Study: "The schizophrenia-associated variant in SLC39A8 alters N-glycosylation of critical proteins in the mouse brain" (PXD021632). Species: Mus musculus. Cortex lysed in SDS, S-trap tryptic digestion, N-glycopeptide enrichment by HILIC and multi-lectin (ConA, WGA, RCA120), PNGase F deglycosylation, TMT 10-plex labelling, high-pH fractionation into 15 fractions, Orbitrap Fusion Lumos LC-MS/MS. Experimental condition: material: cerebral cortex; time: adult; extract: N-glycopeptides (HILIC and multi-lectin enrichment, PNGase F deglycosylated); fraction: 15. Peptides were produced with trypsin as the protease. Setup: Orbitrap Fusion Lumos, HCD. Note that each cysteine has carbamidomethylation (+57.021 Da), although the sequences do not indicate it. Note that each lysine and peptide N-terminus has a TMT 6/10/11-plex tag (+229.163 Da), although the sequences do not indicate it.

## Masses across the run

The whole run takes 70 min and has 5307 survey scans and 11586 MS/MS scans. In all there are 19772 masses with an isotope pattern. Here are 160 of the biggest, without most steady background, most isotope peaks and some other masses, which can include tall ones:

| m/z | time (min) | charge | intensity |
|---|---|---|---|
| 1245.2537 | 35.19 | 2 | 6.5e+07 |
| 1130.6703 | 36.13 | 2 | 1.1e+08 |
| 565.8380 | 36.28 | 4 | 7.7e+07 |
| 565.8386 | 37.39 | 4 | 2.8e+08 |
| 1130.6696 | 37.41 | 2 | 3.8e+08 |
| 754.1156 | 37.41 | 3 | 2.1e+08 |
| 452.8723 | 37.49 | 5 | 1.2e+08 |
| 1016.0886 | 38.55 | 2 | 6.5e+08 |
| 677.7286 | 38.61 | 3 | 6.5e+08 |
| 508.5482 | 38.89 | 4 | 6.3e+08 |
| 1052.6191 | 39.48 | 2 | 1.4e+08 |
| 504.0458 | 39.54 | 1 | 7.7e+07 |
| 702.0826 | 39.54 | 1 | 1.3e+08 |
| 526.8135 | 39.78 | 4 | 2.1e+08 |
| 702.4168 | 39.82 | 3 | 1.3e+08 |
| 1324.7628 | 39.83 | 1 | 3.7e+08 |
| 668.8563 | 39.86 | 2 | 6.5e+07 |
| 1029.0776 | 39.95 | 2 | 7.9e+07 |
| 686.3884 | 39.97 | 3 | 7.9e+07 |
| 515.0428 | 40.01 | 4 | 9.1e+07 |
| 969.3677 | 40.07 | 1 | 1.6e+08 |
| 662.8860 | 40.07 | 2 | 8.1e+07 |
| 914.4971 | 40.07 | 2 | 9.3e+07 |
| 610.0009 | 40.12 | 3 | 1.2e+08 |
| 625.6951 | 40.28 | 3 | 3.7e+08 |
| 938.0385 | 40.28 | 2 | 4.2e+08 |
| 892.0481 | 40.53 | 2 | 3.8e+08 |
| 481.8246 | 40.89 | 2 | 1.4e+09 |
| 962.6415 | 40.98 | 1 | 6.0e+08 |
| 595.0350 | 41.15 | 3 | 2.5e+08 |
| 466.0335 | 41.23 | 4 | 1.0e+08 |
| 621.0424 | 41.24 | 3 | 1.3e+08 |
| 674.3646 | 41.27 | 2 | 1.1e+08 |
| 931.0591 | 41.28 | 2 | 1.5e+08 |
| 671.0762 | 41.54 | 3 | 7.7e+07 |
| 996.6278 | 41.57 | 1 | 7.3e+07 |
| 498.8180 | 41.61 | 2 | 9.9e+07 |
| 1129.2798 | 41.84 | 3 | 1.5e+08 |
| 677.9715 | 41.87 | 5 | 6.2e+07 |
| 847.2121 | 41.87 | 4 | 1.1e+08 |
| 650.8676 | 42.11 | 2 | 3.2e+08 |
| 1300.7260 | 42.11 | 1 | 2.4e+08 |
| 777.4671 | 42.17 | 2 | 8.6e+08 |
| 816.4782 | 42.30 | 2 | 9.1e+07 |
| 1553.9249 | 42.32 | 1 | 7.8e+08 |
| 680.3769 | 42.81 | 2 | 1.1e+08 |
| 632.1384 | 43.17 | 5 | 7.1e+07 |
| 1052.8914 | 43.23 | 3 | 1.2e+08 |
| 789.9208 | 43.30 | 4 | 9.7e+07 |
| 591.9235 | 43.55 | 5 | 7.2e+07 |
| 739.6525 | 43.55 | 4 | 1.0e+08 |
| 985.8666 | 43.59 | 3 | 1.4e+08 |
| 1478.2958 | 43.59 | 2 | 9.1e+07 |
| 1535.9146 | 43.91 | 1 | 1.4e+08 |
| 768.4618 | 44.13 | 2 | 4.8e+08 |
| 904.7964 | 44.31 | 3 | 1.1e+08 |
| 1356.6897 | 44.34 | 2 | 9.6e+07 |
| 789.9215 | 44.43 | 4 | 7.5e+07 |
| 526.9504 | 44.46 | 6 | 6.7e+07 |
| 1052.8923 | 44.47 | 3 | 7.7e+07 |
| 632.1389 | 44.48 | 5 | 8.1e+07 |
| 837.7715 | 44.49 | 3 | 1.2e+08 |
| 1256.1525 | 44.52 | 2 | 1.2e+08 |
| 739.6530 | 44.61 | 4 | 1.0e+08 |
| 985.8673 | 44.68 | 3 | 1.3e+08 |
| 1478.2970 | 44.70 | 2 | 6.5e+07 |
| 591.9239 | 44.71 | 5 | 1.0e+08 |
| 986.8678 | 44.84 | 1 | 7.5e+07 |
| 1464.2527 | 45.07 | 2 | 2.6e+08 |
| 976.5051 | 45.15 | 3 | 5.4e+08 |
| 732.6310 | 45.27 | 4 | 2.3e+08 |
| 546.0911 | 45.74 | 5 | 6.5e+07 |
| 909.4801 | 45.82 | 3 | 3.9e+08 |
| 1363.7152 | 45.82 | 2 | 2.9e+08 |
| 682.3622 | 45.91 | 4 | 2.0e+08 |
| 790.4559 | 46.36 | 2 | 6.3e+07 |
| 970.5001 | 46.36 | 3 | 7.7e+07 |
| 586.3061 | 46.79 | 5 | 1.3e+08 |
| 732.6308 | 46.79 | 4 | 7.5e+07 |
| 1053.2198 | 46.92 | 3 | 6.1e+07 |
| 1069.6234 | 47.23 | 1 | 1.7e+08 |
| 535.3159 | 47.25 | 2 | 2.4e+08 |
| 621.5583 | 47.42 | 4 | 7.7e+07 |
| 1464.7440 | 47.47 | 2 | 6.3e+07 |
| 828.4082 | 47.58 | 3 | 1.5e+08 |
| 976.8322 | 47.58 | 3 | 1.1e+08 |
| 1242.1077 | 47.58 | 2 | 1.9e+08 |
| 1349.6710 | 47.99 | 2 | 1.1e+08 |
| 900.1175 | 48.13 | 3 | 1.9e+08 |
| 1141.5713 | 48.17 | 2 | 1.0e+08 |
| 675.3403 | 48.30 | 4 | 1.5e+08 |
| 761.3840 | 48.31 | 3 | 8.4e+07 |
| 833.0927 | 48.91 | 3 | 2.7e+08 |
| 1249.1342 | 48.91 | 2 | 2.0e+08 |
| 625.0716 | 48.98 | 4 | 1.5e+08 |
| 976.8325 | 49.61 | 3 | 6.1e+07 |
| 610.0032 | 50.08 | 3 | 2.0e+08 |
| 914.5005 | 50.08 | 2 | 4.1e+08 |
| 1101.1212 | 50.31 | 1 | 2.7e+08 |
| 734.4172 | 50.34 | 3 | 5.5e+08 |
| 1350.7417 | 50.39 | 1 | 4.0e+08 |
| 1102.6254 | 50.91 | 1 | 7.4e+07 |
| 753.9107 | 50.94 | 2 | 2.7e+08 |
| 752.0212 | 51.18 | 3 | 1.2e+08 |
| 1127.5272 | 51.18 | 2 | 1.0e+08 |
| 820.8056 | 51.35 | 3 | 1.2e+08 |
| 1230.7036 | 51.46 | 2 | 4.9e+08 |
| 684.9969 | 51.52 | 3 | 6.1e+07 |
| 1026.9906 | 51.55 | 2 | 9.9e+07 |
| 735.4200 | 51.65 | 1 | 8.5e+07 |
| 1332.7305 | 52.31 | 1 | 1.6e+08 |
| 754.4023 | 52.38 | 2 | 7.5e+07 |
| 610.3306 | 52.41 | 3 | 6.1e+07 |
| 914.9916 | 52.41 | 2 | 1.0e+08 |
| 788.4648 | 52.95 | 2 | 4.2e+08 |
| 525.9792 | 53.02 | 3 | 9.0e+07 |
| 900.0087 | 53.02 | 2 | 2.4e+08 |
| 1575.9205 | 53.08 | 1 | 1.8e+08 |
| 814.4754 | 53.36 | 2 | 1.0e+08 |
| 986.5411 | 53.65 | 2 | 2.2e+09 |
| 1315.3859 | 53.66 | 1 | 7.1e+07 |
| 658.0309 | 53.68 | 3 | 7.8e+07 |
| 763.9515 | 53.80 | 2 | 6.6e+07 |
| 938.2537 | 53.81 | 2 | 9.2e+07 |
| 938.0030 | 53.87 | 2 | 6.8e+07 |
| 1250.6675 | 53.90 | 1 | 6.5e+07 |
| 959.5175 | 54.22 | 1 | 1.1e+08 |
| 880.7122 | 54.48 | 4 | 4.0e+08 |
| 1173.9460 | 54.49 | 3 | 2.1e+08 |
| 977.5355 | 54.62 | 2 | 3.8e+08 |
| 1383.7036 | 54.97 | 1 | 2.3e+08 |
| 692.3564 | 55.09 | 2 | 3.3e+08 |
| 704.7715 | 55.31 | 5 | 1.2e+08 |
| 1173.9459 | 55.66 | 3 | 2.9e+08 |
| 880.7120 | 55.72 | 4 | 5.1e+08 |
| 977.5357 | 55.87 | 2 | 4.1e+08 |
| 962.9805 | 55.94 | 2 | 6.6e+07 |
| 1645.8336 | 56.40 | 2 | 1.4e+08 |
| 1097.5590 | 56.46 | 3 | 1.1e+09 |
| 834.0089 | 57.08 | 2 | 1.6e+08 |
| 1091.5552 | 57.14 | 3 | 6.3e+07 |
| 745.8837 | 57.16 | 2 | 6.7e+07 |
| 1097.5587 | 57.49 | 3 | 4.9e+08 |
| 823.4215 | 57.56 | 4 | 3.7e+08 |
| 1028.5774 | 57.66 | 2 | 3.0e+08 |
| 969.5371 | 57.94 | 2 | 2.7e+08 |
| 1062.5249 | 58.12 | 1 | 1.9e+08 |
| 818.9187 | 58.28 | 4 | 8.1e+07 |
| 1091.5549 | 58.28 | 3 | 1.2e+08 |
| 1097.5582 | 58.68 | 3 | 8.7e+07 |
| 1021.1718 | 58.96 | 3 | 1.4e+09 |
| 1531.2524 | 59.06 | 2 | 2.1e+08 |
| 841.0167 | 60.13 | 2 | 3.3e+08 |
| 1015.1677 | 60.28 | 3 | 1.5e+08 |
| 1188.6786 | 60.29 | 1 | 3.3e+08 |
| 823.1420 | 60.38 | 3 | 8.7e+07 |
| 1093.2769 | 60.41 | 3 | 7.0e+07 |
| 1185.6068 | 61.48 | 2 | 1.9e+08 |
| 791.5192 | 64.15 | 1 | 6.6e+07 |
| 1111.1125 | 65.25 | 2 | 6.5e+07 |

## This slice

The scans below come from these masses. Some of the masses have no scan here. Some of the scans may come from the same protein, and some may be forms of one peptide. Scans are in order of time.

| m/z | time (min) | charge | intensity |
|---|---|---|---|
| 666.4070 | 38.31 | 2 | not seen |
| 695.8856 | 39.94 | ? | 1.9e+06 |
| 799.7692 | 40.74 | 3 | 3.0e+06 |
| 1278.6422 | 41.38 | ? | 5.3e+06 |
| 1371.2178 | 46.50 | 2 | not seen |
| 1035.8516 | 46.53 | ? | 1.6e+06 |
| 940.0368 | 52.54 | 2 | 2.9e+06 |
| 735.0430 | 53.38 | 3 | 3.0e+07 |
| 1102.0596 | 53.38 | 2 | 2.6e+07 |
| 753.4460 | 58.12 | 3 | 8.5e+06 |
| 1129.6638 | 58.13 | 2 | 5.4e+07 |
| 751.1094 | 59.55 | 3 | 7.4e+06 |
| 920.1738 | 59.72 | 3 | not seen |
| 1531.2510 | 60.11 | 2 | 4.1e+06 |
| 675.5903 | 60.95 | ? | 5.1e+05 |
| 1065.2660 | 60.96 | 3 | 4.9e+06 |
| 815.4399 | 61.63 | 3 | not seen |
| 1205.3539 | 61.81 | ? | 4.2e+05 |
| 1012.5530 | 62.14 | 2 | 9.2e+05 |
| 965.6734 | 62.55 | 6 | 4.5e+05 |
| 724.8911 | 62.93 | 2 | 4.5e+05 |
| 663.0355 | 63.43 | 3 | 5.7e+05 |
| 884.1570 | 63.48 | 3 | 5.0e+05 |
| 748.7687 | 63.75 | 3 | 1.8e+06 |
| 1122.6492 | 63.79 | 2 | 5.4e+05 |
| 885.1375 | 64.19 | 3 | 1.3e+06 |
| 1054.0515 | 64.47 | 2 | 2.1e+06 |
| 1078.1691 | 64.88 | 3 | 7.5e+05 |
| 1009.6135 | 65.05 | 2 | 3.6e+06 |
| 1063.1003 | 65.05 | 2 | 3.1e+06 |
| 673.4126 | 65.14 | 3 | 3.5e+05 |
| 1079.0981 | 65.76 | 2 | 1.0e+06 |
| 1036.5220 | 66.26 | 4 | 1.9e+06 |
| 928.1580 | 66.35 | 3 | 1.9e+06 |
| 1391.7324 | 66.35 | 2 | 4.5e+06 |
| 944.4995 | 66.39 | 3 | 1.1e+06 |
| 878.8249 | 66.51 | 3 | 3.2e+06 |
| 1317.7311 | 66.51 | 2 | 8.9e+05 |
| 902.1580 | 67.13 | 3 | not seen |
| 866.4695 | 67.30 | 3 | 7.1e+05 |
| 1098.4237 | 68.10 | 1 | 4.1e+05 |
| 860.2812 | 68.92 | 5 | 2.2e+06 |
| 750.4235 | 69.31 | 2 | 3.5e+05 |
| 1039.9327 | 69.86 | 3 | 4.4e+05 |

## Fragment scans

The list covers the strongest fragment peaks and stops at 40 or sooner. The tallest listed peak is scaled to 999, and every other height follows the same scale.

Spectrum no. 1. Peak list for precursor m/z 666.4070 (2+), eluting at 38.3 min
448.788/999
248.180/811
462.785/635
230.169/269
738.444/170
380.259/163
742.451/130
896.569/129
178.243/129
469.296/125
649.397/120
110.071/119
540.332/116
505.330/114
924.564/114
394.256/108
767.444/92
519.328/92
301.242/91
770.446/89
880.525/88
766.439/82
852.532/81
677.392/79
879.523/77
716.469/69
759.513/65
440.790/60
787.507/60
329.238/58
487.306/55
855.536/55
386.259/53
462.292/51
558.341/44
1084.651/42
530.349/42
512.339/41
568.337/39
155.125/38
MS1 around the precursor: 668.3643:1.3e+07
Interpretation: not identified

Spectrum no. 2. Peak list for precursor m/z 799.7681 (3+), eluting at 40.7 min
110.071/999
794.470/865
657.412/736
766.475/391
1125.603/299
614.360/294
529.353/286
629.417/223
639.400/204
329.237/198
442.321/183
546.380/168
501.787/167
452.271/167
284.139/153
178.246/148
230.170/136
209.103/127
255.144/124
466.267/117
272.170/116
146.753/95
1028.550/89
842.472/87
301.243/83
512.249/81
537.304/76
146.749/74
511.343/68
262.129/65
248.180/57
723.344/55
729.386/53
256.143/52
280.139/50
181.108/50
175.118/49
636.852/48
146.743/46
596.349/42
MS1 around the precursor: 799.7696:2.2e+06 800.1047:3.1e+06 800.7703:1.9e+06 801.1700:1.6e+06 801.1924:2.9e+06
Interpretation: VLSQHHAAAQPWIN(deam)QTIPR
Estimated confidence: high
Ion assignments: {"y1 +R": 175.12, "y2 +P": 272.17, "y5 +QTI": 614.36, "y6 +N(deam)": 729.39, "y7 +I": 842.47, "y8 +W": 1028.55, "y9 +P": 1125.60, "b1 +V": 329.24, "b2 +L": 442.32, "b3 +S": 529.35, "b4 +Q": 657.41, "b5 +H": 794.47, "b6²⁺ +H": 466.27, "b7²⁺ +A": 501.79, "b8²⁺ +A": 537.30, "b10²⁺ +AQ": 636.85, "y2-NH3": 255.14, "y5-H2O": 596.35, "b3-H2O": 511.34, "b4-H2O": 639.40, "a1": 301.24, "a4": 629.42, "a5": 766.48, "int(HA-CO)": 181.11, "int(HA)": 209.10, "int(PW-CO)": 256.14, "int(HAA)": 280.14, "int(PW)": 284.14, "int(PWIN(deam))": 512.25, "H immonium": 110.07, "cleaved tag": 230.17}

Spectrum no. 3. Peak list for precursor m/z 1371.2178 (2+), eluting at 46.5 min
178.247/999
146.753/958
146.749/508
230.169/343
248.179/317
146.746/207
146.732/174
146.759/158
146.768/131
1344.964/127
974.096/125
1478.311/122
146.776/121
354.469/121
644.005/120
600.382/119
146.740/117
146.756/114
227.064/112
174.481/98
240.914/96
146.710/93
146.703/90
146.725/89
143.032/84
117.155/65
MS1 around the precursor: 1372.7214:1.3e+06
Interpretation: no confident match

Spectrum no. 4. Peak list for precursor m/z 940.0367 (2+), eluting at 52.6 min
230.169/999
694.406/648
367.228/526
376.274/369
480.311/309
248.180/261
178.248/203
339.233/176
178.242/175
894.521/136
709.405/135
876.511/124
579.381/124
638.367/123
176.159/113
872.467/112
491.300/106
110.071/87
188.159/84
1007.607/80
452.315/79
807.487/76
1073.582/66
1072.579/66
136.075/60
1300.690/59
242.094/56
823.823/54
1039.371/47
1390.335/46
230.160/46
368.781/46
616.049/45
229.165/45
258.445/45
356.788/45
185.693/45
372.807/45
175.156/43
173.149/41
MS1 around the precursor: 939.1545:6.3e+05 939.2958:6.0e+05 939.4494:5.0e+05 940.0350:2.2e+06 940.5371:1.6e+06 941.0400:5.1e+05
Interpretation: HLVN(deam)ISLYAFN(deam)K
Estimated confidence: high
Ion assignments: {"y1 +K": 376.27, "y2 +N(deam)": 491.30, "y3 +F": 638.37, "y4 +A": 709.41, "y5 +Y": 872.47, "y7 +SL": 1072.58, "y9 +N(deam)I": 1300.69, "b1 +H": 367.23, "b2 +L": 480.31, "b3 +V": 579.38, "b4 +N(deam)": 694.41, "b5 +I": 807.49, "b6 +S": 894.52, "b7 +L": 1007.61, "b6-H2O": 876.51, "a1": 339.23, "a2": 452.32, "H immonium": 110.07, "Y immonium": 136.08, "cleaved tag": 230.17, "y7+i": 1073.58}

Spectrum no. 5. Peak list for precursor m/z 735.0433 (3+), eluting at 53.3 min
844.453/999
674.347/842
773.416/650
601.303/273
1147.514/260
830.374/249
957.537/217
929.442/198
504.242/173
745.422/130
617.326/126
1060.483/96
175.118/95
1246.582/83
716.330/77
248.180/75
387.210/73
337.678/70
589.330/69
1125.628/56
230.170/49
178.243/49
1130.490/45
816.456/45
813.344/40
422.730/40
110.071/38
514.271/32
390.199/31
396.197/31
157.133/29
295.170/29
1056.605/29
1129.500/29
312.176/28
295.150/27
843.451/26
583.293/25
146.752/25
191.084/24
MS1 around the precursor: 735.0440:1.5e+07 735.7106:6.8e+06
Interpretation: CNLGVAIVSMVNN(deam)STTHR
Estimated confidence: high
Ion assignments: {"y1 +R": 175.12, "y2 +H": 312.18, "y4 +TT": 514.27, "y5 +S": 601.30, "y6 +N(deam)": 716.33, "y7 +N": 830.37, "y8 +V": 929.44, "y9 +M": 1060.48, "y10 +S": 1147.51, "y11 +V": 1246.58, "b1 +C": 390.20, "b2 +N": 504.24, "b3 +L": 617.33, "b4 +G": 674.35, "b5 +V": 773.42, "b6 +A": 844.45, "b7 +I": 957.54, "b8 +V": 1056.61, "y2-NH3": 295.15, "y3-NH3": 396.20, "y5-H2O": 583.29, "y7-NH3": 813.34, "y10-H2O": 1129.50, "y10-NH3": 1130.49, "b9-H2O": 1125.63, "a3": 589.33, "a5": 745.42, "a6": 816.46, "H immonium": 110.07, "cleaved tag": 230.17}

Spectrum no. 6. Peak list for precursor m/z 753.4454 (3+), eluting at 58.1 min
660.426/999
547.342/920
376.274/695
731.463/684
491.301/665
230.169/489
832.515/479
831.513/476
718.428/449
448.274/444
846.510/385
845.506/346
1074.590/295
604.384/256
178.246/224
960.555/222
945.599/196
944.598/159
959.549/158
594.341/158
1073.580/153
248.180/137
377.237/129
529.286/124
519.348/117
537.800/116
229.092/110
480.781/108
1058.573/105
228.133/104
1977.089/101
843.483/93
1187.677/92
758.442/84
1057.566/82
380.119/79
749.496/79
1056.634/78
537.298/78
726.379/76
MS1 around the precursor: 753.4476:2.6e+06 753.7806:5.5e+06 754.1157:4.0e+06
Interpretation: FAVLANNNLQILNIN(deam)K
Estimated confidence: high
Ion assignments: {"y1 +K": 376.27, "y2 +N(deam)": 491.30, "y3 +I": 604.38, "y4 +N": 718.43, "y5 +L": 831.51, "y6 +I": 944.60, "b1 +F": 377.24, "b2 +A": 448.27, "b3 +V": 547.34, "b4 +L": 660.43, "b5 +A": 731.46, "b6 +N": 845.51, "b7 +N": 959.55, "a3": 519.35, "int(NL)": 228.13, "int(NN)": 229.09, "cleaved tag": 230.17, "y5+i": 832.52}

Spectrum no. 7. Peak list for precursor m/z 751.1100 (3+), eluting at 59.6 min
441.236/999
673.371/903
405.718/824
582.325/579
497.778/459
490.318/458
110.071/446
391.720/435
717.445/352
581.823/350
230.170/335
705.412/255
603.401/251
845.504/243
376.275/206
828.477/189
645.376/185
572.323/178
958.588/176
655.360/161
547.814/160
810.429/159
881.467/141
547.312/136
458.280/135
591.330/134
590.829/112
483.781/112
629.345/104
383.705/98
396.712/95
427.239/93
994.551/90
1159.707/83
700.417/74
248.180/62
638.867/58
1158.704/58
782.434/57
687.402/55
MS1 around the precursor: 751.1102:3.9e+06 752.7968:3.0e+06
Interpretation: IN(deam)NTHALVSLLQNLNK
Estimated confidence: fairly high
Ion assignments: {"y1 +K": 376.28, "y2 +N": 490.32, "y3 +L": 603.40, "y4 +N": 717.45, "y5 +Q": 845.50, "y6 +L": 958.59, "y8 +SL": 1158.70, "b2 +IN(deam)": 458.28, "b3 +N": 572.32, "b4 +T": 673.37, "b5 +H": 810.43, "b5²⁺": 405.72, "b6 +A": 881.47, "b6²⁺": 441.24, "b7 +L": 994.55, "b7²⁺": 497.78, "b8²⁺ +V": 547.31, "b9²⁺ +S": 590.83, "y4-NH3": 700.42, "y5-NH3": 828.48, "b4-H2O": 655.36, "b5-H2O²⁺": 396.71, "b9-H2O²⁺": 581.82, "a4": 645.38, "a5": 782.43, "H immonium": 110.07, "cleaved tag": 230.17, "b8²⁺+i": 547.81, "b9²⁺+i": 591.33}

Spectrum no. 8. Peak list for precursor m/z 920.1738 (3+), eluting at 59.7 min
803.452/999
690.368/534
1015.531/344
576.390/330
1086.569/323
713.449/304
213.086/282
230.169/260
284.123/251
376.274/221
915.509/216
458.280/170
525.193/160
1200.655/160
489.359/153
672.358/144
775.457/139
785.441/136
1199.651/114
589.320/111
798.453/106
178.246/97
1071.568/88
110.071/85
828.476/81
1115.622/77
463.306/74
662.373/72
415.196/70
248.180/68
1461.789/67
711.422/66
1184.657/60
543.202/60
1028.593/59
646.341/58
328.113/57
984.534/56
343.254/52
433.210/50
Interpretation: LN(deam)MTLPDALVPTFSISN(deam)HSLK
Estimated confidence: high
Ion assignments: {"y1 +K": 376.27, "y2 +L": 489.36, "y3 +S": 576.39, "y4 +H": 713.45, "y5 +N(deam)": 828.48, "y6 +S": 915.51, "y7 +I": 1028.59, "y8 +S": 1115.62, "b1 +L": 343.25, "b2 +N(deam)": 458.28, "b3 +M": 589.32, "b4 +T": 690.37, "b5 +L": 803.45, "b7 +PD": 1015.53, "b8 +A": 1086.57, "b9 +L": 1199.65, "b4-H2O": 672.36, "b5-H2O": 785.44, "a4": 662.37, "a5": 775.46, "int(PD)": 213.09, "int(PDA)": 284.12, "int(PTFS)": 433.21, "H immonium": 110.07, "cleaved tag": 230.17, "b9+i": 1200.66}

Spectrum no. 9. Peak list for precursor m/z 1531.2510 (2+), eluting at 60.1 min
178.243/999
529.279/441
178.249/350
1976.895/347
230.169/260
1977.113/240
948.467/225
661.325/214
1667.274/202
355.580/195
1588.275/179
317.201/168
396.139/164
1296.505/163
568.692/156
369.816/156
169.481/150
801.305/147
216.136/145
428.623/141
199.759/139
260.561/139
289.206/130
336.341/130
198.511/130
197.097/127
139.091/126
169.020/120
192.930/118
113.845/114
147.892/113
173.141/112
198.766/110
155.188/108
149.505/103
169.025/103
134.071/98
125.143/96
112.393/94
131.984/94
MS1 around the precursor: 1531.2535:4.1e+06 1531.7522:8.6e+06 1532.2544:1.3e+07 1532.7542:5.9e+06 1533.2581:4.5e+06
Interpretation: unidentified

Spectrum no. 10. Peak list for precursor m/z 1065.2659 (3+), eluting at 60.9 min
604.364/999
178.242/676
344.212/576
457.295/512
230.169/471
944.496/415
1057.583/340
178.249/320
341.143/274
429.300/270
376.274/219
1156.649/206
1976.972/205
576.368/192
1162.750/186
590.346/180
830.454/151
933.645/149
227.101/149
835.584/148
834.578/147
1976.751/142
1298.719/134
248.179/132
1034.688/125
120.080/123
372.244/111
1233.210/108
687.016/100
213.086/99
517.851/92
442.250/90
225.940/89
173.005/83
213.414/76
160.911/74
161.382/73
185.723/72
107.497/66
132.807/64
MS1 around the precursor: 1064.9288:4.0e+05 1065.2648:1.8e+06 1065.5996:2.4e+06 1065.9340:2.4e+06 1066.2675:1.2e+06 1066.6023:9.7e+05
Interpretation: NLFPENLVQACFQQIQTVTKK
Estimated confidence: high
Ion assignments: {"y1 +K": 376.27, "y3 +TK": 834.58, "y4 +V": 933.65, "y5 +T": 1034.69, "y5²⁺": 517.85, "y6 +Q": 1162.75, "b1 +N": 344.21, "b2 +L": 457.30, "b3 +F": 604.36, "b5 +PE": 830.45, "b6 +N": 944.50, "b7 +L": 1057.58, "b8 +V": 1156.65, "a2": 429.30, "a3": 576.37, "int(PE)": 227.10, "int(PEN)": 341.14, "F immonium": 120.08, "cleaved tag": 230.17, "y3+i": 835.58}

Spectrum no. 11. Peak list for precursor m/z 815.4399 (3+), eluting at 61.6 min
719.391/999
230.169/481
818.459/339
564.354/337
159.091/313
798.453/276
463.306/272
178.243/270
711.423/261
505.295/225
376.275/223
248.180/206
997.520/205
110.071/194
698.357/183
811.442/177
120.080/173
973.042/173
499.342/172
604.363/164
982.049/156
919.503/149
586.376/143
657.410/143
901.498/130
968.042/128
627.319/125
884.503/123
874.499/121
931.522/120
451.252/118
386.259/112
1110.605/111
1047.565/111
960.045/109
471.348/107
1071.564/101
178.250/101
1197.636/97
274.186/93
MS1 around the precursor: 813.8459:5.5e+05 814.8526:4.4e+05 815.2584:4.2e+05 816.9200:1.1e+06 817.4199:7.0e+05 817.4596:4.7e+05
Interpretation: GAFVN(deam)VTQVTSLWLAHSEVR
Estimated confidence: high
Ion assignments: {"y2 +VR": 274.19, "y5 +HSE": 627.32, "y6 +A": 698.36, "y7 +L": 811.44, "y8 +W": 997.52, "y9 +L": 1110.61, "y10 +S": 1197.64, "b3 +GAF": 505.30, "b4 +V": 604.36, "b5 +N(deam)": 719.39, "b6 +V": 818.46, "b7 +T": 919.50, "b8 +Q": 1047.57, "b7-H2O": 901.50, "H immonium": 110.07, "F immonium": 120.08, "W immonium": 159.09, "cleaved tag": 230.17}

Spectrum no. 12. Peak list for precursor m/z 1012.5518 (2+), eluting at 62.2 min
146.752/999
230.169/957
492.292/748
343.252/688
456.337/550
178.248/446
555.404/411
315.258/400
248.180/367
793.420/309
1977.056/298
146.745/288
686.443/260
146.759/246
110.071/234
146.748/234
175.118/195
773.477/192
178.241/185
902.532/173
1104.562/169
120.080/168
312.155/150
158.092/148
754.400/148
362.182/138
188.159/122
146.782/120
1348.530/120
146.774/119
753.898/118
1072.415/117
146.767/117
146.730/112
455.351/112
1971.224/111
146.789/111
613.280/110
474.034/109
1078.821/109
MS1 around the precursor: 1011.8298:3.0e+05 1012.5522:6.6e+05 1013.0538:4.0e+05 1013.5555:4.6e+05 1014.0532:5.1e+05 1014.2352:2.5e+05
Interpretation: IIVMSFPVDSVDIGFR
Estimated confidence: high
Ion assignments: {"y1 +R": 175.12, "y4 +IGF": 492.29, "y7 +SVD": 793.42, "y10 +PVD": 1104.56, "b1 +I": 343.25, "b2 +I": 456.34, "b3 +V": 555.40, "b4 +M": 686.44, "b5 +S": 773.48, "y1-NH3": 158.09, "y3-NH3": 362.18, "b6-H2O": 902.53, "a1": 315.26, "int(PVD)": 312.16, "int(PVDSVD)": 613.28, "F immonium": 120.08, "cleaved tag": 230.17}

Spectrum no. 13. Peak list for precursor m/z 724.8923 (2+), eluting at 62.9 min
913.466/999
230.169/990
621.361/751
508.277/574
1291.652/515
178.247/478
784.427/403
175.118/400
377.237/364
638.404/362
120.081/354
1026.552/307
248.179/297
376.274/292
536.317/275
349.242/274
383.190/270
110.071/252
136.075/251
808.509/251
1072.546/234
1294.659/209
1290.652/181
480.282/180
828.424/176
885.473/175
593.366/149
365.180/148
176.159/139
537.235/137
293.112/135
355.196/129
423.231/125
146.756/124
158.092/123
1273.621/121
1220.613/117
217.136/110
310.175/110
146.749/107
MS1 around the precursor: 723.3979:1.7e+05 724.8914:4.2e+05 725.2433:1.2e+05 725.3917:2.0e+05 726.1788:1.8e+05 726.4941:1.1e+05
Interpretation: FMIYELFTR
Estimated confidence: high
Ion assignments: {"y1 +R": 175.12, "y3 +FT": 423.23, "y4 +L": 536.32, "y6 +YE": 828.42, "y8 +MI": 1072.55, "b1 +F": 377.24, "b2 +M": 508.28, "b3 +I": 621.36, "b4 +Y": 784.43, "b5 +E": 913.47, "b6 +L": 1026.55, "y1-NH3": 158.09, "a1": 349.24, "a2": 480.28, "a3": 593.37, "a5": 885.47, "int(YE)": 293.11, "int(MIYE)": 537.24, "F immonium": 120.08, "Y immonium": 136.08, "cleaved tag": 230.17}

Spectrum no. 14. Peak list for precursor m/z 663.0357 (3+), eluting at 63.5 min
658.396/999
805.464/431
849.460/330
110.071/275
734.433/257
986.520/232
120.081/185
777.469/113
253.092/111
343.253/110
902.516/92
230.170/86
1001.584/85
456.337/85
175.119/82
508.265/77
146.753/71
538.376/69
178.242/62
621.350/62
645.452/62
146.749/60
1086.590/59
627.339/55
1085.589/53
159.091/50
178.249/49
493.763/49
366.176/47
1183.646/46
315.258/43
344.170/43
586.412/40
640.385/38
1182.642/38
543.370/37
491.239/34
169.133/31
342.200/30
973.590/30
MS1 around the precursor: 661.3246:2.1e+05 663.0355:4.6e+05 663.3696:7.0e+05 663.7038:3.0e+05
Interpretation: LLSDFPVHDLIFWR
Estimated confidence: high
Ion assignments: {"y1 +R": 175.12, "y3 +FW": 508.27, "y4 +I": 621.35, "y5 +L": 734.43, "y6 +D": 849.46, "y7 +H": 986.52, "y7²⁺": 493.76, "y8 +V": 1085.59, "y9 +P": 1182.64, "b1 +L": 343.25, "b2 +L": 456.34, "b3 +S": 543.37, "b4 +D": 658.40, "b5 +F": 805.46, "b6 +P": 902.52, "b7 +V": 1001.58, "b9²⁺ +HD": 627.34, "y2-NH3": 344.17, "y3-NH3": 491.24, "b4-H2O": 640.39, "a1": 315.26, "a5": 777.47, "a7": 973.59, "int(HD)": 253.09, "int(DLI)": 342.20, "int(HDL)": 366.18, "H immonium": 110.07, "F immonium": 120.08, "W immonium": 159.09, "cleaved tag": 230.17, "y8+i": 1086.59, "y9+i": 1183.65}

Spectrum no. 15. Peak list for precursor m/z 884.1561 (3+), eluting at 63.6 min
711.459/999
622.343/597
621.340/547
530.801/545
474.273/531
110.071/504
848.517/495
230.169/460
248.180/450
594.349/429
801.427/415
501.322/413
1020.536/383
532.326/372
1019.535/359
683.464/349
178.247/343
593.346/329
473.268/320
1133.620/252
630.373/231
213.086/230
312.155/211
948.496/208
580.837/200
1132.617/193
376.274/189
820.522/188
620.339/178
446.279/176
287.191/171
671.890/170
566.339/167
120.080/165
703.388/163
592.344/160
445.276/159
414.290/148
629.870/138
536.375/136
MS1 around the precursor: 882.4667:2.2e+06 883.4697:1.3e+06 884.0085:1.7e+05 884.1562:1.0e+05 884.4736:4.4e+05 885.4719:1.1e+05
Interpretation: LASPIHPDVVM(ox)LIAFPGDILMR
Estimated confidence: high
Ion assignments: {"y4": 532.33, "y7 +PGD": 801.43, "y8 +F": 948.50, "y9 +A": 1019.54, "y10 +I": 1132.62, "b2 +LA": 414.29, "b3 +S": 501.32, "b5 +PI": 711.46, "b6 +H": 848.52, "b8²⁺ +PD": 530.80, "b10²⁺ +VV": 629.87, "b11²⁺ +M(ox)": 703.39, "a5": 683.46, "a6": 820.52, "int(PD)": 213.09, "int(PDV)": 312.16, "int(LIAF)": 445.28, "H immonium": 110.07, "F immonium": 120.08, "cleaved tag": 230.17, "y9+i": 1020.54, "y10+i": 1133.62}

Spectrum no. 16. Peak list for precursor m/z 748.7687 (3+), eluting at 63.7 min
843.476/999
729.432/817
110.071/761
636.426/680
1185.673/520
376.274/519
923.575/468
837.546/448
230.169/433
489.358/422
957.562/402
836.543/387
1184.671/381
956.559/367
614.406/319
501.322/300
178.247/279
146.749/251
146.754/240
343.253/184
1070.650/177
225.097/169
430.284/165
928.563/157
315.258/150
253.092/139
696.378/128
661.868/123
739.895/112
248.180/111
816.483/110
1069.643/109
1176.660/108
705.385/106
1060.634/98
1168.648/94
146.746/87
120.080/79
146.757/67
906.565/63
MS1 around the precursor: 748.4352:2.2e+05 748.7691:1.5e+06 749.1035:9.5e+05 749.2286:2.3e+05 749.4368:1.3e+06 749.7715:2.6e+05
Interpretation: LSALDNLLN(deam)HSSIFLK
Estimated confidence: fairly high
Ion assignments: {"y1 +K": 376.27, "y2 +L": 489.36, "y3 +F": 636.43, "y5 +SI": 836.54, "y6 +S": 923.58, "y7 +H": 1060.63, "b1 +L": 343.25, "b2 +S": 430.28, "b3 +A": 501.32, "b4 +L": 614.41, "b5 +D": 729.43, "b6 +N": 843.48, "b7 +L": 956.56, "b8 +L": 1069.64, "b9 +N(deam)": 1184.67, "a1": 315.26, "a7": 928.56, "int(HS)": 225.10, "int(N(deam)H)": 253.09, "H immonium": 110.07, "F immonium": 120.08, "cleaved tag": 230.17, "b7+i": 957.56, "b9+i": 1185.67}

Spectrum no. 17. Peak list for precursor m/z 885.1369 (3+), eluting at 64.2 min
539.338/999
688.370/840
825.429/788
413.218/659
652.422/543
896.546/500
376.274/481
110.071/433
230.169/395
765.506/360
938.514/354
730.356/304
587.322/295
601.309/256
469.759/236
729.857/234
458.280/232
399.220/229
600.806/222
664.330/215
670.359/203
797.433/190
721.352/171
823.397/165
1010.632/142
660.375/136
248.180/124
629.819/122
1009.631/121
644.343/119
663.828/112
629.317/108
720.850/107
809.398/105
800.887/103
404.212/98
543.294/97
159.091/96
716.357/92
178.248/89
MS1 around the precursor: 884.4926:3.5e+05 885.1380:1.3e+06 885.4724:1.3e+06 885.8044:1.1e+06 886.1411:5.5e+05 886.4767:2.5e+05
Interpretation: IN(deam)ETHIFN(deam)GSNWIMLIYK
Estimated confidence: fairly high
Ion assignments: {"y1 +K": 376.27, "y2 +Y": 539.34, "y3 +I": 652.42, "y4 +L": 765.51, "y5 +M": 896.55, "y6 +I": 1009.63, "b2 +IN(deam)": 458.28, "b3 +E": 587.32, "b4 +T": 688.37, "b5 +H": 825.43, "b5²⁺": 413.22, "b6 +I": 938.51, "b6²⁺": 469.76, "b7²⁺ +F": 543.29, "b8²⁺ +N(deam)": 600.81, "b9²⁺ +G": 629.32, "b11²⁺ +SN": 729.86, "b4-H2O": 670.36, "b5-H2O²⁺": 404.21, "b10-H2O²⁺": 663.83, "b11-H2O²⁺": 720.85, "a4": 660.38, "a5": 797.43, "H immonium": 110.07, "W immonium": 159.09, "cleaved tag": 230.17, "b8²⁺+i": 601.31, "b9²⁺+i": 629.82, "b11-H2O²⁺+i": 721.35, "b11²⁺+i": 730.36, "y6+i": 1010.63}

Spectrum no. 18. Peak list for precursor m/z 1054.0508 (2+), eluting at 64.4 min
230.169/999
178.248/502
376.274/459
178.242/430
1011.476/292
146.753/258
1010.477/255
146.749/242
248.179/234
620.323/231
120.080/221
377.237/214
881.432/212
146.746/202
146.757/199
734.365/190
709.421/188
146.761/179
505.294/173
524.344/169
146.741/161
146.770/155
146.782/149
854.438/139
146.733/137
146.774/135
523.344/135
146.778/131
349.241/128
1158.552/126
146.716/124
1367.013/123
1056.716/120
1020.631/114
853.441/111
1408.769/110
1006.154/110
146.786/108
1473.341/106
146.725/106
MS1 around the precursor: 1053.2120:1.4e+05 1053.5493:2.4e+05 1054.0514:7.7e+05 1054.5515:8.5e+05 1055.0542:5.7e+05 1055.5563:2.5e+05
Interpretation: FQDNFEFIQWFK
Estimated confidence: high
Ion assignments: {"y1 +K": 376.27, "y2 +F": 523.34, "y3 +W": 709.42, "b1 +F": 377.24, "b2 +Q": 505.29, "b3 +D": 620.32, "b4 +N": 734.37, "b5 +F": 881.43, "b6 +E": 1010.48, "a1": 349.24, "a5": 853.44, "F immonium": 120.08, "cleaved tag": 230.17, "b6+i": 1011.48}

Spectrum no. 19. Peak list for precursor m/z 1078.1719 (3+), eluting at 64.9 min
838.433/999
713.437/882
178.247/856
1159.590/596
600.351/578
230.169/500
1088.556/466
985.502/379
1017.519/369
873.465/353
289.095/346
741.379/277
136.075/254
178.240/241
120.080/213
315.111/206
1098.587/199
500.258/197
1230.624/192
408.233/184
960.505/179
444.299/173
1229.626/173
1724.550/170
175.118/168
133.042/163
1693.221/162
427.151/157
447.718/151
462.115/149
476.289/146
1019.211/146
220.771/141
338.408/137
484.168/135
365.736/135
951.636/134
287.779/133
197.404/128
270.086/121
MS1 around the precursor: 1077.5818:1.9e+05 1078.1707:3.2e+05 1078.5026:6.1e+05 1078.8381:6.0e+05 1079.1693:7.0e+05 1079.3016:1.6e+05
Interpretation: IEQLCSGAAYCQFMDMLFPGCVHLR
Estimated confidence: high
Ion assignments: {"y1 +R": 175.12, "y6": 741.38, "y7 +P": 838.43, "y8 +F": 985.50, "y9 +L": 1098.59, "y10 +M": 1229.63, "b3 +IEQ": 600.35, "b4 +L": 713.44, "b5 +C": 873.47, "b6 +S": 960.51, "b7 +G": 1017.52, "b8 +A": 1088.56, "b9 +A": 1159.59, "y3-NH3": 408.23, "a2": 444.30, "int(CQ)": 289.10, "int(PGC)": 315.11, "F immonium": 120.08, "C(cam) immonium": 133.04, "Y immonium": 136.08, "cleaved tag": 230.17, "y10+i": 1230.62}

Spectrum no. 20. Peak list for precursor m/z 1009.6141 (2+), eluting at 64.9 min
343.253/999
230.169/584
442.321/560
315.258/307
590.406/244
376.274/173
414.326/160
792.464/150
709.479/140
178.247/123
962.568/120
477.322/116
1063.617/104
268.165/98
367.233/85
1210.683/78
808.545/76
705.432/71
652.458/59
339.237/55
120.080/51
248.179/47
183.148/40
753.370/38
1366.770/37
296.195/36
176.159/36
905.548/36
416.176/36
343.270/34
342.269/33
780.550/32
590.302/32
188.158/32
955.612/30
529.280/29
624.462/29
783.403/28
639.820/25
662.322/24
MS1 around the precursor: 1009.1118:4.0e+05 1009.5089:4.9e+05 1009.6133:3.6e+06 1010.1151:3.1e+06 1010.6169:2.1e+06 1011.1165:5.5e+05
Interpretation: LVPLGVFTGLSN(deam)LTK
Estimated confidence: high
Ion assignments: {"y1 +K": 376.27, "y2 +T": 477.32, "y3 +L": 590.41, "y4 +N(deam)": 705.43, "y5 +S": 792.46, "y6 +L": 905.55, "y7 +G": 962.57, "y8 +T": 1063.62, "y9 +F": 1210.68, "y11 +GV": 1366.77, "b1 +L": 343.25, "b2 +V": 442.32, "b4 +PL": 652.46, "b5 +G": 709.48, "b6 +V": 808.55, "b7 +F": 955.61, "a1": 315.26, "a2": 414.33, "a4": 624.46, "a6": 780.55, "int(PLG)": 268.17, "int(VPLG)": 367.23, "F immonium": 120.08, "cleaved tag": 230.17}

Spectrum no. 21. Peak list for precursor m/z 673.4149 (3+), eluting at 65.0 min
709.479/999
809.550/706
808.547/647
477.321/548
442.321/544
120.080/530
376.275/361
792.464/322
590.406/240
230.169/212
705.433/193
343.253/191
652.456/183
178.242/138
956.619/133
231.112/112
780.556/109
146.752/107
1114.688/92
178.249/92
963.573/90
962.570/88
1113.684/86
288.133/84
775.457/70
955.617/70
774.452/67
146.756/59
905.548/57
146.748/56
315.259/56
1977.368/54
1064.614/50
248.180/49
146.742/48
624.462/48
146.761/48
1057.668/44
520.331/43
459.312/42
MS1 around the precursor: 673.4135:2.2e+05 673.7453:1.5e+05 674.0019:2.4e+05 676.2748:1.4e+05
Same neutral mass as scan 20, at another charge and at about the same time. The peaks in common include scan 20's b7, y1, y2, y3, y4, y5, y6 and y7.
Interpretation: LVPLGVFTGLSN(deam)LTK
Estimated confidence: high
Ion assignments: {"y1 +K": 376.28, "y2 +T": 477.32, "y3 +L": 590.41, "y4 +N(deam)": 705.43, "y5 +S": 792.46, "y6 +L": 905.55, "y7 +G": 962.57, "b1 +L": 343.25, "b2 +V": 442.32, "b4 +PL": 652.46, "b5 +G": 709.48, "b6 +V": 808.55, "b7 +F": 955.62, "b9 +TG": 1113.68, "y2-H2O": 459.31, "y5-H2O": 774.45, "a1": 315.26, "a4": 624.46, "a6": 780.56, "F immonium": 120.08, "cleaved tag": 230.17, "y7+i": 963.57, "b9+i": 1114.69}

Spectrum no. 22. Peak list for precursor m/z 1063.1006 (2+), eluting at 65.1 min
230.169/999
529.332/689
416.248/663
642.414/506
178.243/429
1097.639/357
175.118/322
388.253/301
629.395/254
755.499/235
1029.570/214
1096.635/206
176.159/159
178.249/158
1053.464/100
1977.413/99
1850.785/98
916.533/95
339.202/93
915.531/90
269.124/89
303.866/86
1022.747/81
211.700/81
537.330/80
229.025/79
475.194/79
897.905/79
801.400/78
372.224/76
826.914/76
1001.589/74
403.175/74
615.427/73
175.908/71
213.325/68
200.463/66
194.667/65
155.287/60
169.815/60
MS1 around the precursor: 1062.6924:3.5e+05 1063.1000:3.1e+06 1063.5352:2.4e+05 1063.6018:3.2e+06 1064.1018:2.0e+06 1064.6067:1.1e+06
Interpretation: WLLLCNPGLAEIIVER
Estimated confidence: high
Ion assignments: {"y1 +R": 175.12, "y5": 629.40, "y10": 1096.64, "b1 +W": 416.25, "b2 +L": 529.33, "b3 +L": 642.41, "b4 +L": 755.50, "b5 +C": 915.53, "b6 +N": 1029.57, "a1": 388.25, "a6": 1001.59, "int(NPG)": 269.12, "int(PGLA)": 339.20, "cleaved tag": 230.17, "b5+i": 916.53}

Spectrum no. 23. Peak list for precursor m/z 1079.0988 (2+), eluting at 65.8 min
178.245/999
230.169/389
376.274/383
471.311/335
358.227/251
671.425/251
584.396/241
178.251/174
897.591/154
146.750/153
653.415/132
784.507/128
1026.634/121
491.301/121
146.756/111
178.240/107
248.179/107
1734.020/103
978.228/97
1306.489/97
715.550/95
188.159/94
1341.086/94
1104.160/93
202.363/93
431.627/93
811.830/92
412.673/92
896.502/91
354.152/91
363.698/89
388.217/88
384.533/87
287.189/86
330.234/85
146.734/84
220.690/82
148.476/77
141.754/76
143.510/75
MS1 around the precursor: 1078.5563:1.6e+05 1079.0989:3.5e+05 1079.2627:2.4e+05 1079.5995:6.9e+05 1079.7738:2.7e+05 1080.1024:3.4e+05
Interpretation: GALLSLIEYYQWDK
Estimated confidence: high
Ion assignments: {"y1 +K": 376.27, "y2 +D": 491.30, "b1 +G": 287.19, "b2 +A": 358.23, "b3 +L": 471.31, "b4 +L": 584.40, "b5 +S": 671.43, "b6 +L": 784.51, "b7 +I": 897.59, "b8 +E": 1026.63, "b5-H2O": 653.42, "a2": 330.23, "cleaved tag": 230.17}

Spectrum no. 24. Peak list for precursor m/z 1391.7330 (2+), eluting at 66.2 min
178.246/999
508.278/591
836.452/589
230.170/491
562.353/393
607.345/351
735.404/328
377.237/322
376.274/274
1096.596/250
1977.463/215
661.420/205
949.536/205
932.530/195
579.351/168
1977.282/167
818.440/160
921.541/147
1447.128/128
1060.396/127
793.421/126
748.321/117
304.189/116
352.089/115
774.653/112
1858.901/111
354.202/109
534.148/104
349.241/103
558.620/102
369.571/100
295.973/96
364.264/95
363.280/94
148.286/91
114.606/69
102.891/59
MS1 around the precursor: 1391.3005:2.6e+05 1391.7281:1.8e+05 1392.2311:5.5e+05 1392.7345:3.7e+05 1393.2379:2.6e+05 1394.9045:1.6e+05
Interpretation: FMVQTIFAPPNISDMEAVWK
Estimated confidence: high
Ion assignments: {"y1 +K": 376.27, "y2 +W": 562.35, "y3 +V": 661.42, "b1 +F": 377.24, "b2 +M": 508.28, "b3 +V": 607.35, "b4 +Q": 735.40, "b5 +T": 836.45, "b6 +I": 949.54, "b7 +F": 1096.60, "b5-H2O": 818.44, "a1": 349.24, "a3": 579.35, "a6": 921.54, "cleaved tag": 230.17}

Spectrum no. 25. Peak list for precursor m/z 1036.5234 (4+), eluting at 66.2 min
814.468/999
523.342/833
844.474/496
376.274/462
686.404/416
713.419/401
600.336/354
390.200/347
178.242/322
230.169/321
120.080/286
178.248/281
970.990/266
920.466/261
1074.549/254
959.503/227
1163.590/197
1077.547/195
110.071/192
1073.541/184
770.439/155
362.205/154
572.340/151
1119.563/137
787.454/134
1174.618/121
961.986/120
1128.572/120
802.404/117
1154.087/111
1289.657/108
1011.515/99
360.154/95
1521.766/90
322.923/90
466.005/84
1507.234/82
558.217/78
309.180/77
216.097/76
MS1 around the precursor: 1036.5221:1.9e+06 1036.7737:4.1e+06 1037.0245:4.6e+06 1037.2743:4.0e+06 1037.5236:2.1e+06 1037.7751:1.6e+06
Interpretation: CPLLTPFNDTN(deam)VVHTVNTALAAFNTQNN(deam)GTYFK
Estimated confidence: very low
Other possibilities: CPLLTPFNDTNVVHTVN(deam)TALAAFNTQNN(deam)GTYFK - very low; CPLLTPFNDTNVVHTVNTALAAFN(deam)TQNN(deam)GTYFK - very low; CPLLTPFN(deam)DTNVVHTVNTALAAFNTQNN(deam)GTYFK - very low
Ion assignments, taking the likeliest candidate: {"y1 +K": 376.27, "y2 +F": 523.34, "y3 +Y": 686.40, "y4 +T": 787.45, "y5 +G": 844.47, "y6 +N(deam)": 959.50, "y7 +N": 1073.54, "b1 +C": 390.20, "b3 +PL": 600.34, "b4 +L": 713.42, "b5 +T": 814.47, "b15-NH3²⁺": 961.99, "b16-NH3²⁺": 1011.52, "b19-H2O²⁺": 1154.09, "a1": 362.21, "a3": 572.34, "int(NT)": 216.10, "H immonium": 110.07, "F immonium": 120.08, "cleaved tag": 230.17}

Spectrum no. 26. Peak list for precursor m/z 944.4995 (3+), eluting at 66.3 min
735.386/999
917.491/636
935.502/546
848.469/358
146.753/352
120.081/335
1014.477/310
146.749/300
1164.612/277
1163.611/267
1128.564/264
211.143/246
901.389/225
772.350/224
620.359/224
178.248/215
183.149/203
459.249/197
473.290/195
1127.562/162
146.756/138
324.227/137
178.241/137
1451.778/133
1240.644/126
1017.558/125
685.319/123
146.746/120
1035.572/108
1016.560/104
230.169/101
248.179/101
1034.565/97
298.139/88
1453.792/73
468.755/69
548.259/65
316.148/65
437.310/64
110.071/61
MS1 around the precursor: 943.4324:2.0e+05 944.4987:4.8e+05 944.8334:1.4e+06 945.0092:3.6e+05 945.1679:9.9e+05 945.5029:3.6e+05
Interpretation: ATAFN(deam)LSVEFAPIILLESHCAAAR
Estimated confidence: high
Ion assignments: {"y5": 548.26, "y6 +H": 685.32, "y7 +S": 772.35, "y8 +E": 901.39, "y9 +L": 1014.48, "y10 +L": 1127.56, "y11 +I": 1240.64, "b3 +ATA": 473.29, "b4 +F": 620.36, "b5 +N(deam)": 735.39, "b6 +L": 848.47, "b7 +S": 935.50, "b8 +V": 1034.57, "b9 +E": 1163.61, "b7-H2O": 917.49, "b8-H2O": 1016.56, "int(PI-CO)": 183.15, "int(PI)": 211.14, "int(N(deam)LS-H2O)": 298.14, "int(N(deam)LS)": 316.15, "int(PII)": 324.23, "int(PIIL)": 437.31, "H immonium": 110.07, "F immonium": 120.08, "cleaved tag": 230.17, "b8-H2O+i": 1017.56, "b8+i": 1035.57, "b9+i": 1164.61}

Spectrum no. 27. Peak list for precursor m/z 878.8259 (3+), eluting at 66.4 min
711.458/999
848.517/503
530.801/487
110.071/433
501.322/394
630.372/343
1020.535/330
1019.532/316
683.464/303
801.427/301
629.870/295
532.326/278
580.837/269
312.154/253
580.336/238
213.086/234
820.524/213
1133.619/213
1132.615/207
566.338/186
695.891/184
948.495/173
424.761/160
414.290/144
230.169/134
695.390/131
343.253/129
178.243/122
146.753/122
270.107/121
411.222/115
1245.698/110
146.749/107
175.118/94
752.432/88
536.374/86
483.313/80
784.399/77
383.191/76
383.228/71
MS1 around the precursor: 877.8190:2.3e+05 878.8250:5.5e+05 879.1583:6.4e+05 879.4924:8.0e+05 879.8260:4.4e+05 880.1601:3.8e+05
Compared with scan 15, the neutral mass is about 15.99 Da lighter. Shared peaks include that scan's b6, b8²⁺, b10²⁺, y4, y7, y8, y9 and y10. Moved by the same mass, divided by the ion's charge: scan 15's b11²⁺ to 695.39.
Interpretation: LASPIHPDVVMLIAFPGDILMR
Estimated confidence: high
Ion assignments: {"y1 +R": 175.12, "y4 +ILM": 532.33, "y7 +PGD": 801.43, "y8 +F": 948.50, "y9 +A": 1019.53, "y10 +I": 1132.62, "y11 +L": 1245.70, "b1 +L": 343.25, "b2 +A": 414.29, "b3 +S": 501.32, "b5 +PI": 711.46, "b6 +H": 848.52, "b6²⁺": 424.76, "b8²⁺ +PD": 530.80, "b9²⁺ +V": 580.34, "b10²⁺ +V": 629.87, "b11²⁺ +M": 695.39, "y7-NH3": 784.40, "b3-H2O": 483.31, "a5": 683.46, "a6": 820.52, "int(PD)": 213.09, "int(PGD)": 270.11, "int(PDV)": 312.15, "int(PGDI)": 383.19, "int(PDVV)": 411.22, "H immonium": 110.07, "cleaved tag": 230.17, "b9²⁺+i": 580.84, "b10²⁺+i": 630.37, "b11²⁺+i": 695.89, "y9+i": 1020.54, "y10+i": 1133.62}

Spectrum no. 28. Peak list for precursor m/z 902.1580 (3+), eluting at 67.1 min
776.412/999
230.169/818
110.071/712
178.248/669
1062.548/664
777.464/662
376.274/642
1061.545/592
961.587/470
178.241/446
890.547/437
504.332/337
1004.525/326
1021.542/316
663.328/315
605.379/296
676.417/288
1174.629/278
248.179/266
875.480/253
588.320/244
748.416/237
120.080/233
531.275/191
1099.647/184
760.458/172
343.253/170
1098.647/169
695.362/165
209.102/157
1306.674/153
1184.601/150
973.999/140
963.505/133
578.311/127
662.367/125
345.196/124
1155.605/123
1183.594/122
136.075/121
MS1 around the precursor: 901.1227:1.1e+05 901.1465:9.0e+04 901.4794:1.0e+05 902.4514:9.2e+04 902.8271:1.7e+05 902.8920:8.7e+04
Interpretation: DNFGIVEGLMTTVHAITATQK
Estimated confidence: high
Ion assignments: {"y1 +K": 376.27, "y2 +Q": 504.33, "y3 +T": 605.38, "y4 +A": 676.42, "y5 +T": 777.46, "y6 +I": 890.55, "y7 +A": 961.59, "y8 +H": 1098.65, "b1 +D": 345.20, "b4 +NFG": 663.33, "b5 +I": 776.41, "b6 +V": 875.48, "b7 +E": 1004.53, "b8 +G": 1061.55, "b9 +L": 1174.63, "a3": 578.31, "a5": 748.42, "int(HA)": 209.10, "H immonium": 110.07, "F immonium": 120.08, "cleaved tag": 230.17, "b8+i": 1062.55, "y8+i": 1099.65}

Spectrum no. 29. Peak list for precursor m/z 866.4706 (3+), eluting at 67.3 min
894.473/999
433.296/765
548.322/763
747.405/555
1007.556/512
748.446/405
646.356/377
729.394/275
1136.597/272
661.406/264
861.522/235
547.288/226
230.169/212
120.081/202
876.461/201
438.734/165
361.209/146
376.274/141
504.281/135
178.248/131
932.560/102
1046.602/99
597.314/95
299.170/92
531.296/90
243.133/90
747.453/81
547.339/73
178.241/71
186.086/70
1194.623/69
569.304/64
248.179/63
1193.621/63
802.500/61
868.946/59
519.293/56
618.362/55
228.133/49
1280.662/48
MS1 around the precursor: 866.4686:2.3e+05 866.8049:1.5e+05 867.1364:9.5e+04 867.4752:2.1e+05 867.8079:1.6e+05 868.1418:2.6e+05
Interpretation: MWVTFLEGSSALNALSLN(deam)GK
Estimated confidence: high
Ion assignments: {"y1 +K": 376.27, "y2 +G": 433.30, "y3 +N(deam)": 548.32, "y4 +L": 661.41, "y5 +S": 748.45, "y6 +L": 861.52, "y7 +A": 932.56, "y8 +N": 1046.60, "b1 +M": 361.21, "b2 +W": 547.29, "b3 +V": 646.36, "b4 +T": 747.41, "b5 +F": 894.47, "b6 +L": 1007.56, "b7 +E": 1136.60, "b8 +G": 1193.62, "b9 +S": 1280.66, "y3-NH3": 531.30, "b4-H2O": 729.39, "b5-H2O": 876.46, "a2": 519.29, "a3": 618.36, "int(NA)": 186.09, "int(LN)": 228.13, "int(LE)": 243.13, "int(ALN)": 299.17, "F immonium": 120.08, "cleaved tag": 230.17, "b8+i": 1194.62}

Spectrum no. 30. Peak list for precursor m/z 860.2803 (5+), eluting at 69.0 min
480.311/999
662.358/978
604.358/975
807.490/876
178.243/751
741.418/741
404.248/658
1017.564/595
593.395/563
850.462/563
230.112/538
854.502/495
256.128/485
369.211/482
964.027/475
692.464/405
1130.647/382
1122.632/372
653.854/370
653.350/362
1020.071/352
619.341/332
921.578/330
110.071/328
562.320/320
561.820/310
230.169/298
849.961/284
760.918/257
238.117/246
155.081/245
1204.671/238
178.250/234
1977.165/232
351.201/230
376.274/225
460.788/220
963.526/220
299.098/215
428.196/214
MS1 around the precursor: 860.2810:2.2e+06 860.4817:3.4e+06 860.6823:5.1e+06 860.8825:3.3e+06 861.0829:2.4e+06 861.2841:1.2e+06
Interpretation: LHIVDLSN(deam)NSLTQILPGTLINLTN(deam)LTHLYLHNNK
Estimated confidence: very low
Other possibilities: LHIVDLSN(deam)NSLTQILPGTLIN(deam)LTNLTHLYLHNNK - very low; LHIVDLSN(deam)NSLTQ(deam)ILPGTLINLTNLTHLYLHNNK - very low; LHIVDLSN(deam)NSLTQILPGTLINLTNLTHLYLHNNK as its M+1 isotope - very low
Ion assignments, taking the likeliest candidate: {"y1 +K": 376.27, "y3 +NN": 604.36, "y4 +H": 741.42, "y5 +L": 854.50, "y6 +Y": 1017.56, "y7 +L": 1130.65, "b2 +LH": 480.31, "b3 +I": 593.40, "b4 +V": 692.46, "b5 +D": 807.49, "b5²⁺": 404.25, "b6²⁺ +L": 460.79, "b8 +SN(deam)": 1122.63, "b8²⁺": 561.82, "b10²⁺ +NS": 662.36, "b10-H2O²⁺": 653.35, "int(PG)": 155.08, "int(TQ)": 230.11, "int(PGT-H2O)": 238.12, "int(PGT)": 256.13, "int(LPGT)": 369.21, "H immonium": 110.07, "cleaved tag": 230.17, "b8²⁺+i": 562.32, "b10-H2O²⁺+i": 653.85}

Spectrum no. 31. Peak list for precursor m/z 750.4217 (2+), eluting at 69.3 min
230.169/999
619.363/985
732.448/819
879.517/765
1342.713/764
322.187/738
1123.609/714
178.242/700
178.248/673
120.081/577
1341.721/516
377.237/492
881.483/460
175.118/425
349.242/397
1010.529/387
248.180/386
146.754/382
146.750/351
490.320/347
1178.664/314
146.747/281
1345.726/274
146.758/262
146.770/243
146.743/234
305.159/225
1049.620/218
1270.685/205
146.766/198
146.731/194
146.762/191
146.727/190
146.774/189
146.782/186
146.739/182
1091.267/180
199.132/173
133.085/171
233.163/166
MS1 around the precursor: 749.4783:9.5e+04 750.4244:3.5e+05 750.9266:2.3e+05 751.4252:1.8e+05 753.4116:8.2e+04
Interpretation: FLELFLGEFR
Estimated confidence: high
Ion assignments: {"y1 +R": 175.12, "y2 +F": 322.19, "y7": 881.48, "y8 +E": 1010.53, "y9 +L": 1123.61, "b1 +F": 377.24, "b2 +L": 490.32, "b3 +E": 619.36, "b4 +L": 732.45, "b5 +F": 879.52, "b7 +LG": 1049.62, "b8 +E": 1178.66, "y2-NH3": 305.16, "a1": 349.24, "F immonium": 120.08, "cleaved tag": 230.17}

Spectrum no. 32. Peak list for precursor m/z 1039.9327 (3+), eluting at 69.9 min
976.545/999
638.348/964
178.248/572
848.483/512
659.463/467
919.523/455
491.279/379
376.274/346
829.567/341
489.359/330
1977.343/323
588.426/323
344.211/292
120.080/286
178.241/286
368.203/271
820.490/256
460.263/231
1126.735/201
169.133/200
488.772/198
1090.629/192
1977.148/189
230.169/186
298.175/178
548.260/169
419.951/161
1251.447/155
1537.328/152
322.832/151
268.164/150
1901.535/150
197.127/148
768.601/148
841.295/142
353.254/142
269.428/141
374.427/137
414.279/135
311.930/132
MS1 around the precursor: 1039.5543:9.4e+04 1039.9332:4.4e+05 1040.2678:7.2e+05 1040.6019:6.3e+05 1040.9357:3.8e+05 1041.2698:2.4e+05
Interpretation: NFFPIAGLEFSELPVTSPLGIAVIK
Estimated confidence: high
Ion assignments: {"y1 +K": 376.27, "y2 +I": 489.36, "y3 +V": 588.43, "y4 +A": 659.46, "y6 +GI": 829.57, "y9 +SPL": 1126.74, "b1 +N": 344.21, "b2 +F": 491.28, "b3 +F": 638.35, "b5 +PI": 848.48, "b6 +A": 919.52, "b7 +G": 976.55, "a5": 820.49, "int(PV-CO)": 169.13, "int(PV)": 197.13, "int(PLG)": 268.16, "int(PVT)": 298.18, "F immonium": 120.08, "cleaved tag": 230.17}

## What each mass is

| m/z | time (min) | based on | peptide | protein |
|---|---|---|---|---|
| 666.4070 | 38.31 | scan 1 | not assigned | - |
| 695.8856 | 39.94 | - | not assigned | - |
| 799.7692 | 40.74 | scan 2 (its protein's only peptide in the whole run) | VLSQHHAAAQPWIN(deam)QTIPR | Mfsd4a (rests on one peptide) |
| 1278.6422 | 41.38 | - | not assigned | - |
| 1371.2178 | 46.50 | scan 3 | not assigned | - |
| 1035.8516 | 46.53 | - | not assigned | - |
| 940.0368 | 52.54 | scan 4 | HLVN(deam)ISLYAFN(deam)K | Cacna2d1 |
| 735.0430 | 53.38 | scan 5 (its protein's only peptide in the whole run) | CNLGVAIVSMVNN(deam)STTHR | Slc17a7 (rests on one peptide) |
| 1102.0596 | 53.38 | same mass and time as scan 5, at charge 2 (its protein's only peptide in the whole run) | CNLGVAIVSMVNN(deam)STTHR | Slc17a7 (rests on one peptide) |
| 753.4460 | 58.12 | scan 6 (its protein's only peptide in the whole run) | FAVLANNNLQILNIN(deam)K | Ncam2 (rests on one peptide) |
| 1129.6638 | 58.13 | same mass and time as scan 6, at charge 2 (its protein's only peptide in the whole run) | FAVLANNNLQILNIN(deam)K | Ncam2 (rests on one peptide) |
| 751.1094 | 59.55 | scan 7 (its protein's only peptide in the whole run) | IN(deam)NTHALVSLLQNLNK | Cdh13 (rests on one peptide) |
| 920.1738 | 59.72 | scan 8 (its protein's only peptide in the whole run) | LN(deam)MTLPDALVPTFSISN(deam)HSLK | Lamp1 (rests on one peptide) |
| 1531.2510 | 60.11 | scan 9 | not assigned | - |
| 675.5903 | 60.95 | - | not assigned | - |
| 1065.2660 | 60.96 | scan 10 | NLFPENLVQACFQQIQTVTKK | Slc1a2 |
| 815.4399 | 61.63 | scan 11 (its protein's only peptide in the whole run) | GAFVN(deam)VTQVTSLWLAHSEVR | Islr2 (rests on one peptide) |
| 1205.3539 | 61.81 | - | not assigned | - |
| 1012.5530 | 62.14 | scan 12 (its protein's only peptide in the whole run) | IIVMSFPVDSVDIGFR | Dnajc6 (rests on one peptide) |
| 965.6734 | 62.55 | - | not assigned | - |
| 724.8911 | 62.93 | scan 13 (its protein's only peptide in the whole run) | FMIYELFTR | Pde1a (rests on one peptide) |
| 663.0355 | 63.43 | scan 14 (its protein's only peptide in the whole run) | LLSDFPVHDLIFWR | Rtn3 (rests on one peptide) |
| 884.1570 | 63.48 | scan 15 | LASPIHPDVVM(ox)LIAFPGDILMR | Slc1a2 |
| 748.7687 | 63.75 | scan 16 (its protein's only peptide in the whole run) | LSALDNLLN(deam)HSSIFLK | Hyou1 (rests on one peptide) |
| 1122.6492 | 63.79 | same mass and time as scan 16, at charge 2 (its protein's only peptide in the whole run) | LSALDNLLN(deam)HSSIFLK | Hyou1 (rests on one peptide) |
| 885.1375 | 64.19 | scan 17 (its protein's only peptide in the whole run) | IN(deam)ETHIFN(deam)GSNWIMLIYK | M6pr (rests on one peptide) |
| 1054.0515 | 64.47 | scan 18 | FQDNFEFIQWFK | Mapre3 |
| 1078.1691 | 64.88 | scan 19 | IEQLCSGAAYCQFMDMLFPGCVHLR | Mapre3 |
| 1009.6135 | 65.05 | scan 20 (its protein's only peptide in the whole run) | LVPLGVFTGLSN(deam)LTK | Lingo2 (rests on one peptide) |
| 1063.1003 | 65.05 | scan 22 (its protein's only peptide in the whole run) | WLLLCNPGLAEIIVER | Pygb (rests on one peptide) |
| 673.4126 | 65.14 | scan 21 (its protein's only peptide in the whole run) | LVPLGVFTGLSN(deam)LTK | Lingo2 (rests on one peptide) |
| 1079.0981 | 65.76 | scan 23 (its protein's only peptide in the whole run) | GALLSLIEYYQWDK | Gria2 (rests on one peptide) |
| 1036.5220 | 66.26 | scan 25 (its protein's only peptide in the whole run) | CPLLTPFNDTN(deam)VVHTVNTALAAFNTQNN(deam)GTYFK (only a guess) | Ahsg, if the peptide is right (rests on one peptide) |
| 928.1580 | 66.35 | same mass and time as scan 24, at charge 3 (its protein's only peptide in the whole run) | FMVQTIFAPPNISDMEAVWK | Vapa (rests on one peptide) |
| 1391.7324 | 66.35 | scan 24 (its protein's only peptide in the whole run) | FMVQTIFAPPNISDMEAVWK | Vapa (rests on one peptide) |
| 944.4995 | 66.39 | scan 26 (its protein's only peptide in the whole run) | ATAFN(deam)LSVEFAPIILLESHCAAAR | Mag (rests on one peptide) |
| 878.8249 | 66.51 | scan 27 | LASPIHPDVVMLIAFPGDILMR | Slc1a2 |
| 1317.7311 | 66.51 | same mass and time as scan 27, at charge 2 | LASPIHPDVVMLIAFPGDILMR | Slc1a2 |
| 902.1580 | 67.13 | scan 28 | DNFGIVEGLMTTVHAITATQK | Gapdh |
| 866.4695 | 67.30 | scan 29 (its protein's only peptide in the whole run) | MWVTFLEGSSALNALSLN(deam)GK | Synj1 (rests on one peptide) |
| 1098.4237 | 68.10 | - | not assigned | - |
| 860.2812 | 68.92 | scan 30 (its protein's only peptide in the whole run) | LHIVDLSN(deam)NSLTQILPGTLINLTN(deam)LTHLYLHNNK (only a guess) | Omg, if the peptide is right (rests on one peptide) |
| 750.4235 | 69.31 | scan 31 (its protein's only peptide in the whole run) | FLELFLGEFR | Ppm1e (rests on one peptide) |
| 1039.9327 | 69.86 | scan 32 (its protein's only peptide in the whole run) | NFFPIAGLEFSELPVTSPLGIAVIK | Dmxl2 (rests on one peptide) |

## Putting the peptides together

- Scans 10, 15 and 27: 2 peptides of Excitatory amino acid transporter 2 (Slc1a2, P43006). These scans cover residues 66-87 and 174-194 of its 572 residues.
- Scans 18 and 19: 2 peptides of Microtubule-associated protein RP/EB family member 3 (Mapre3, Q6PER3). These scans cover residues 35-59 and 101-112 of its 281 residues.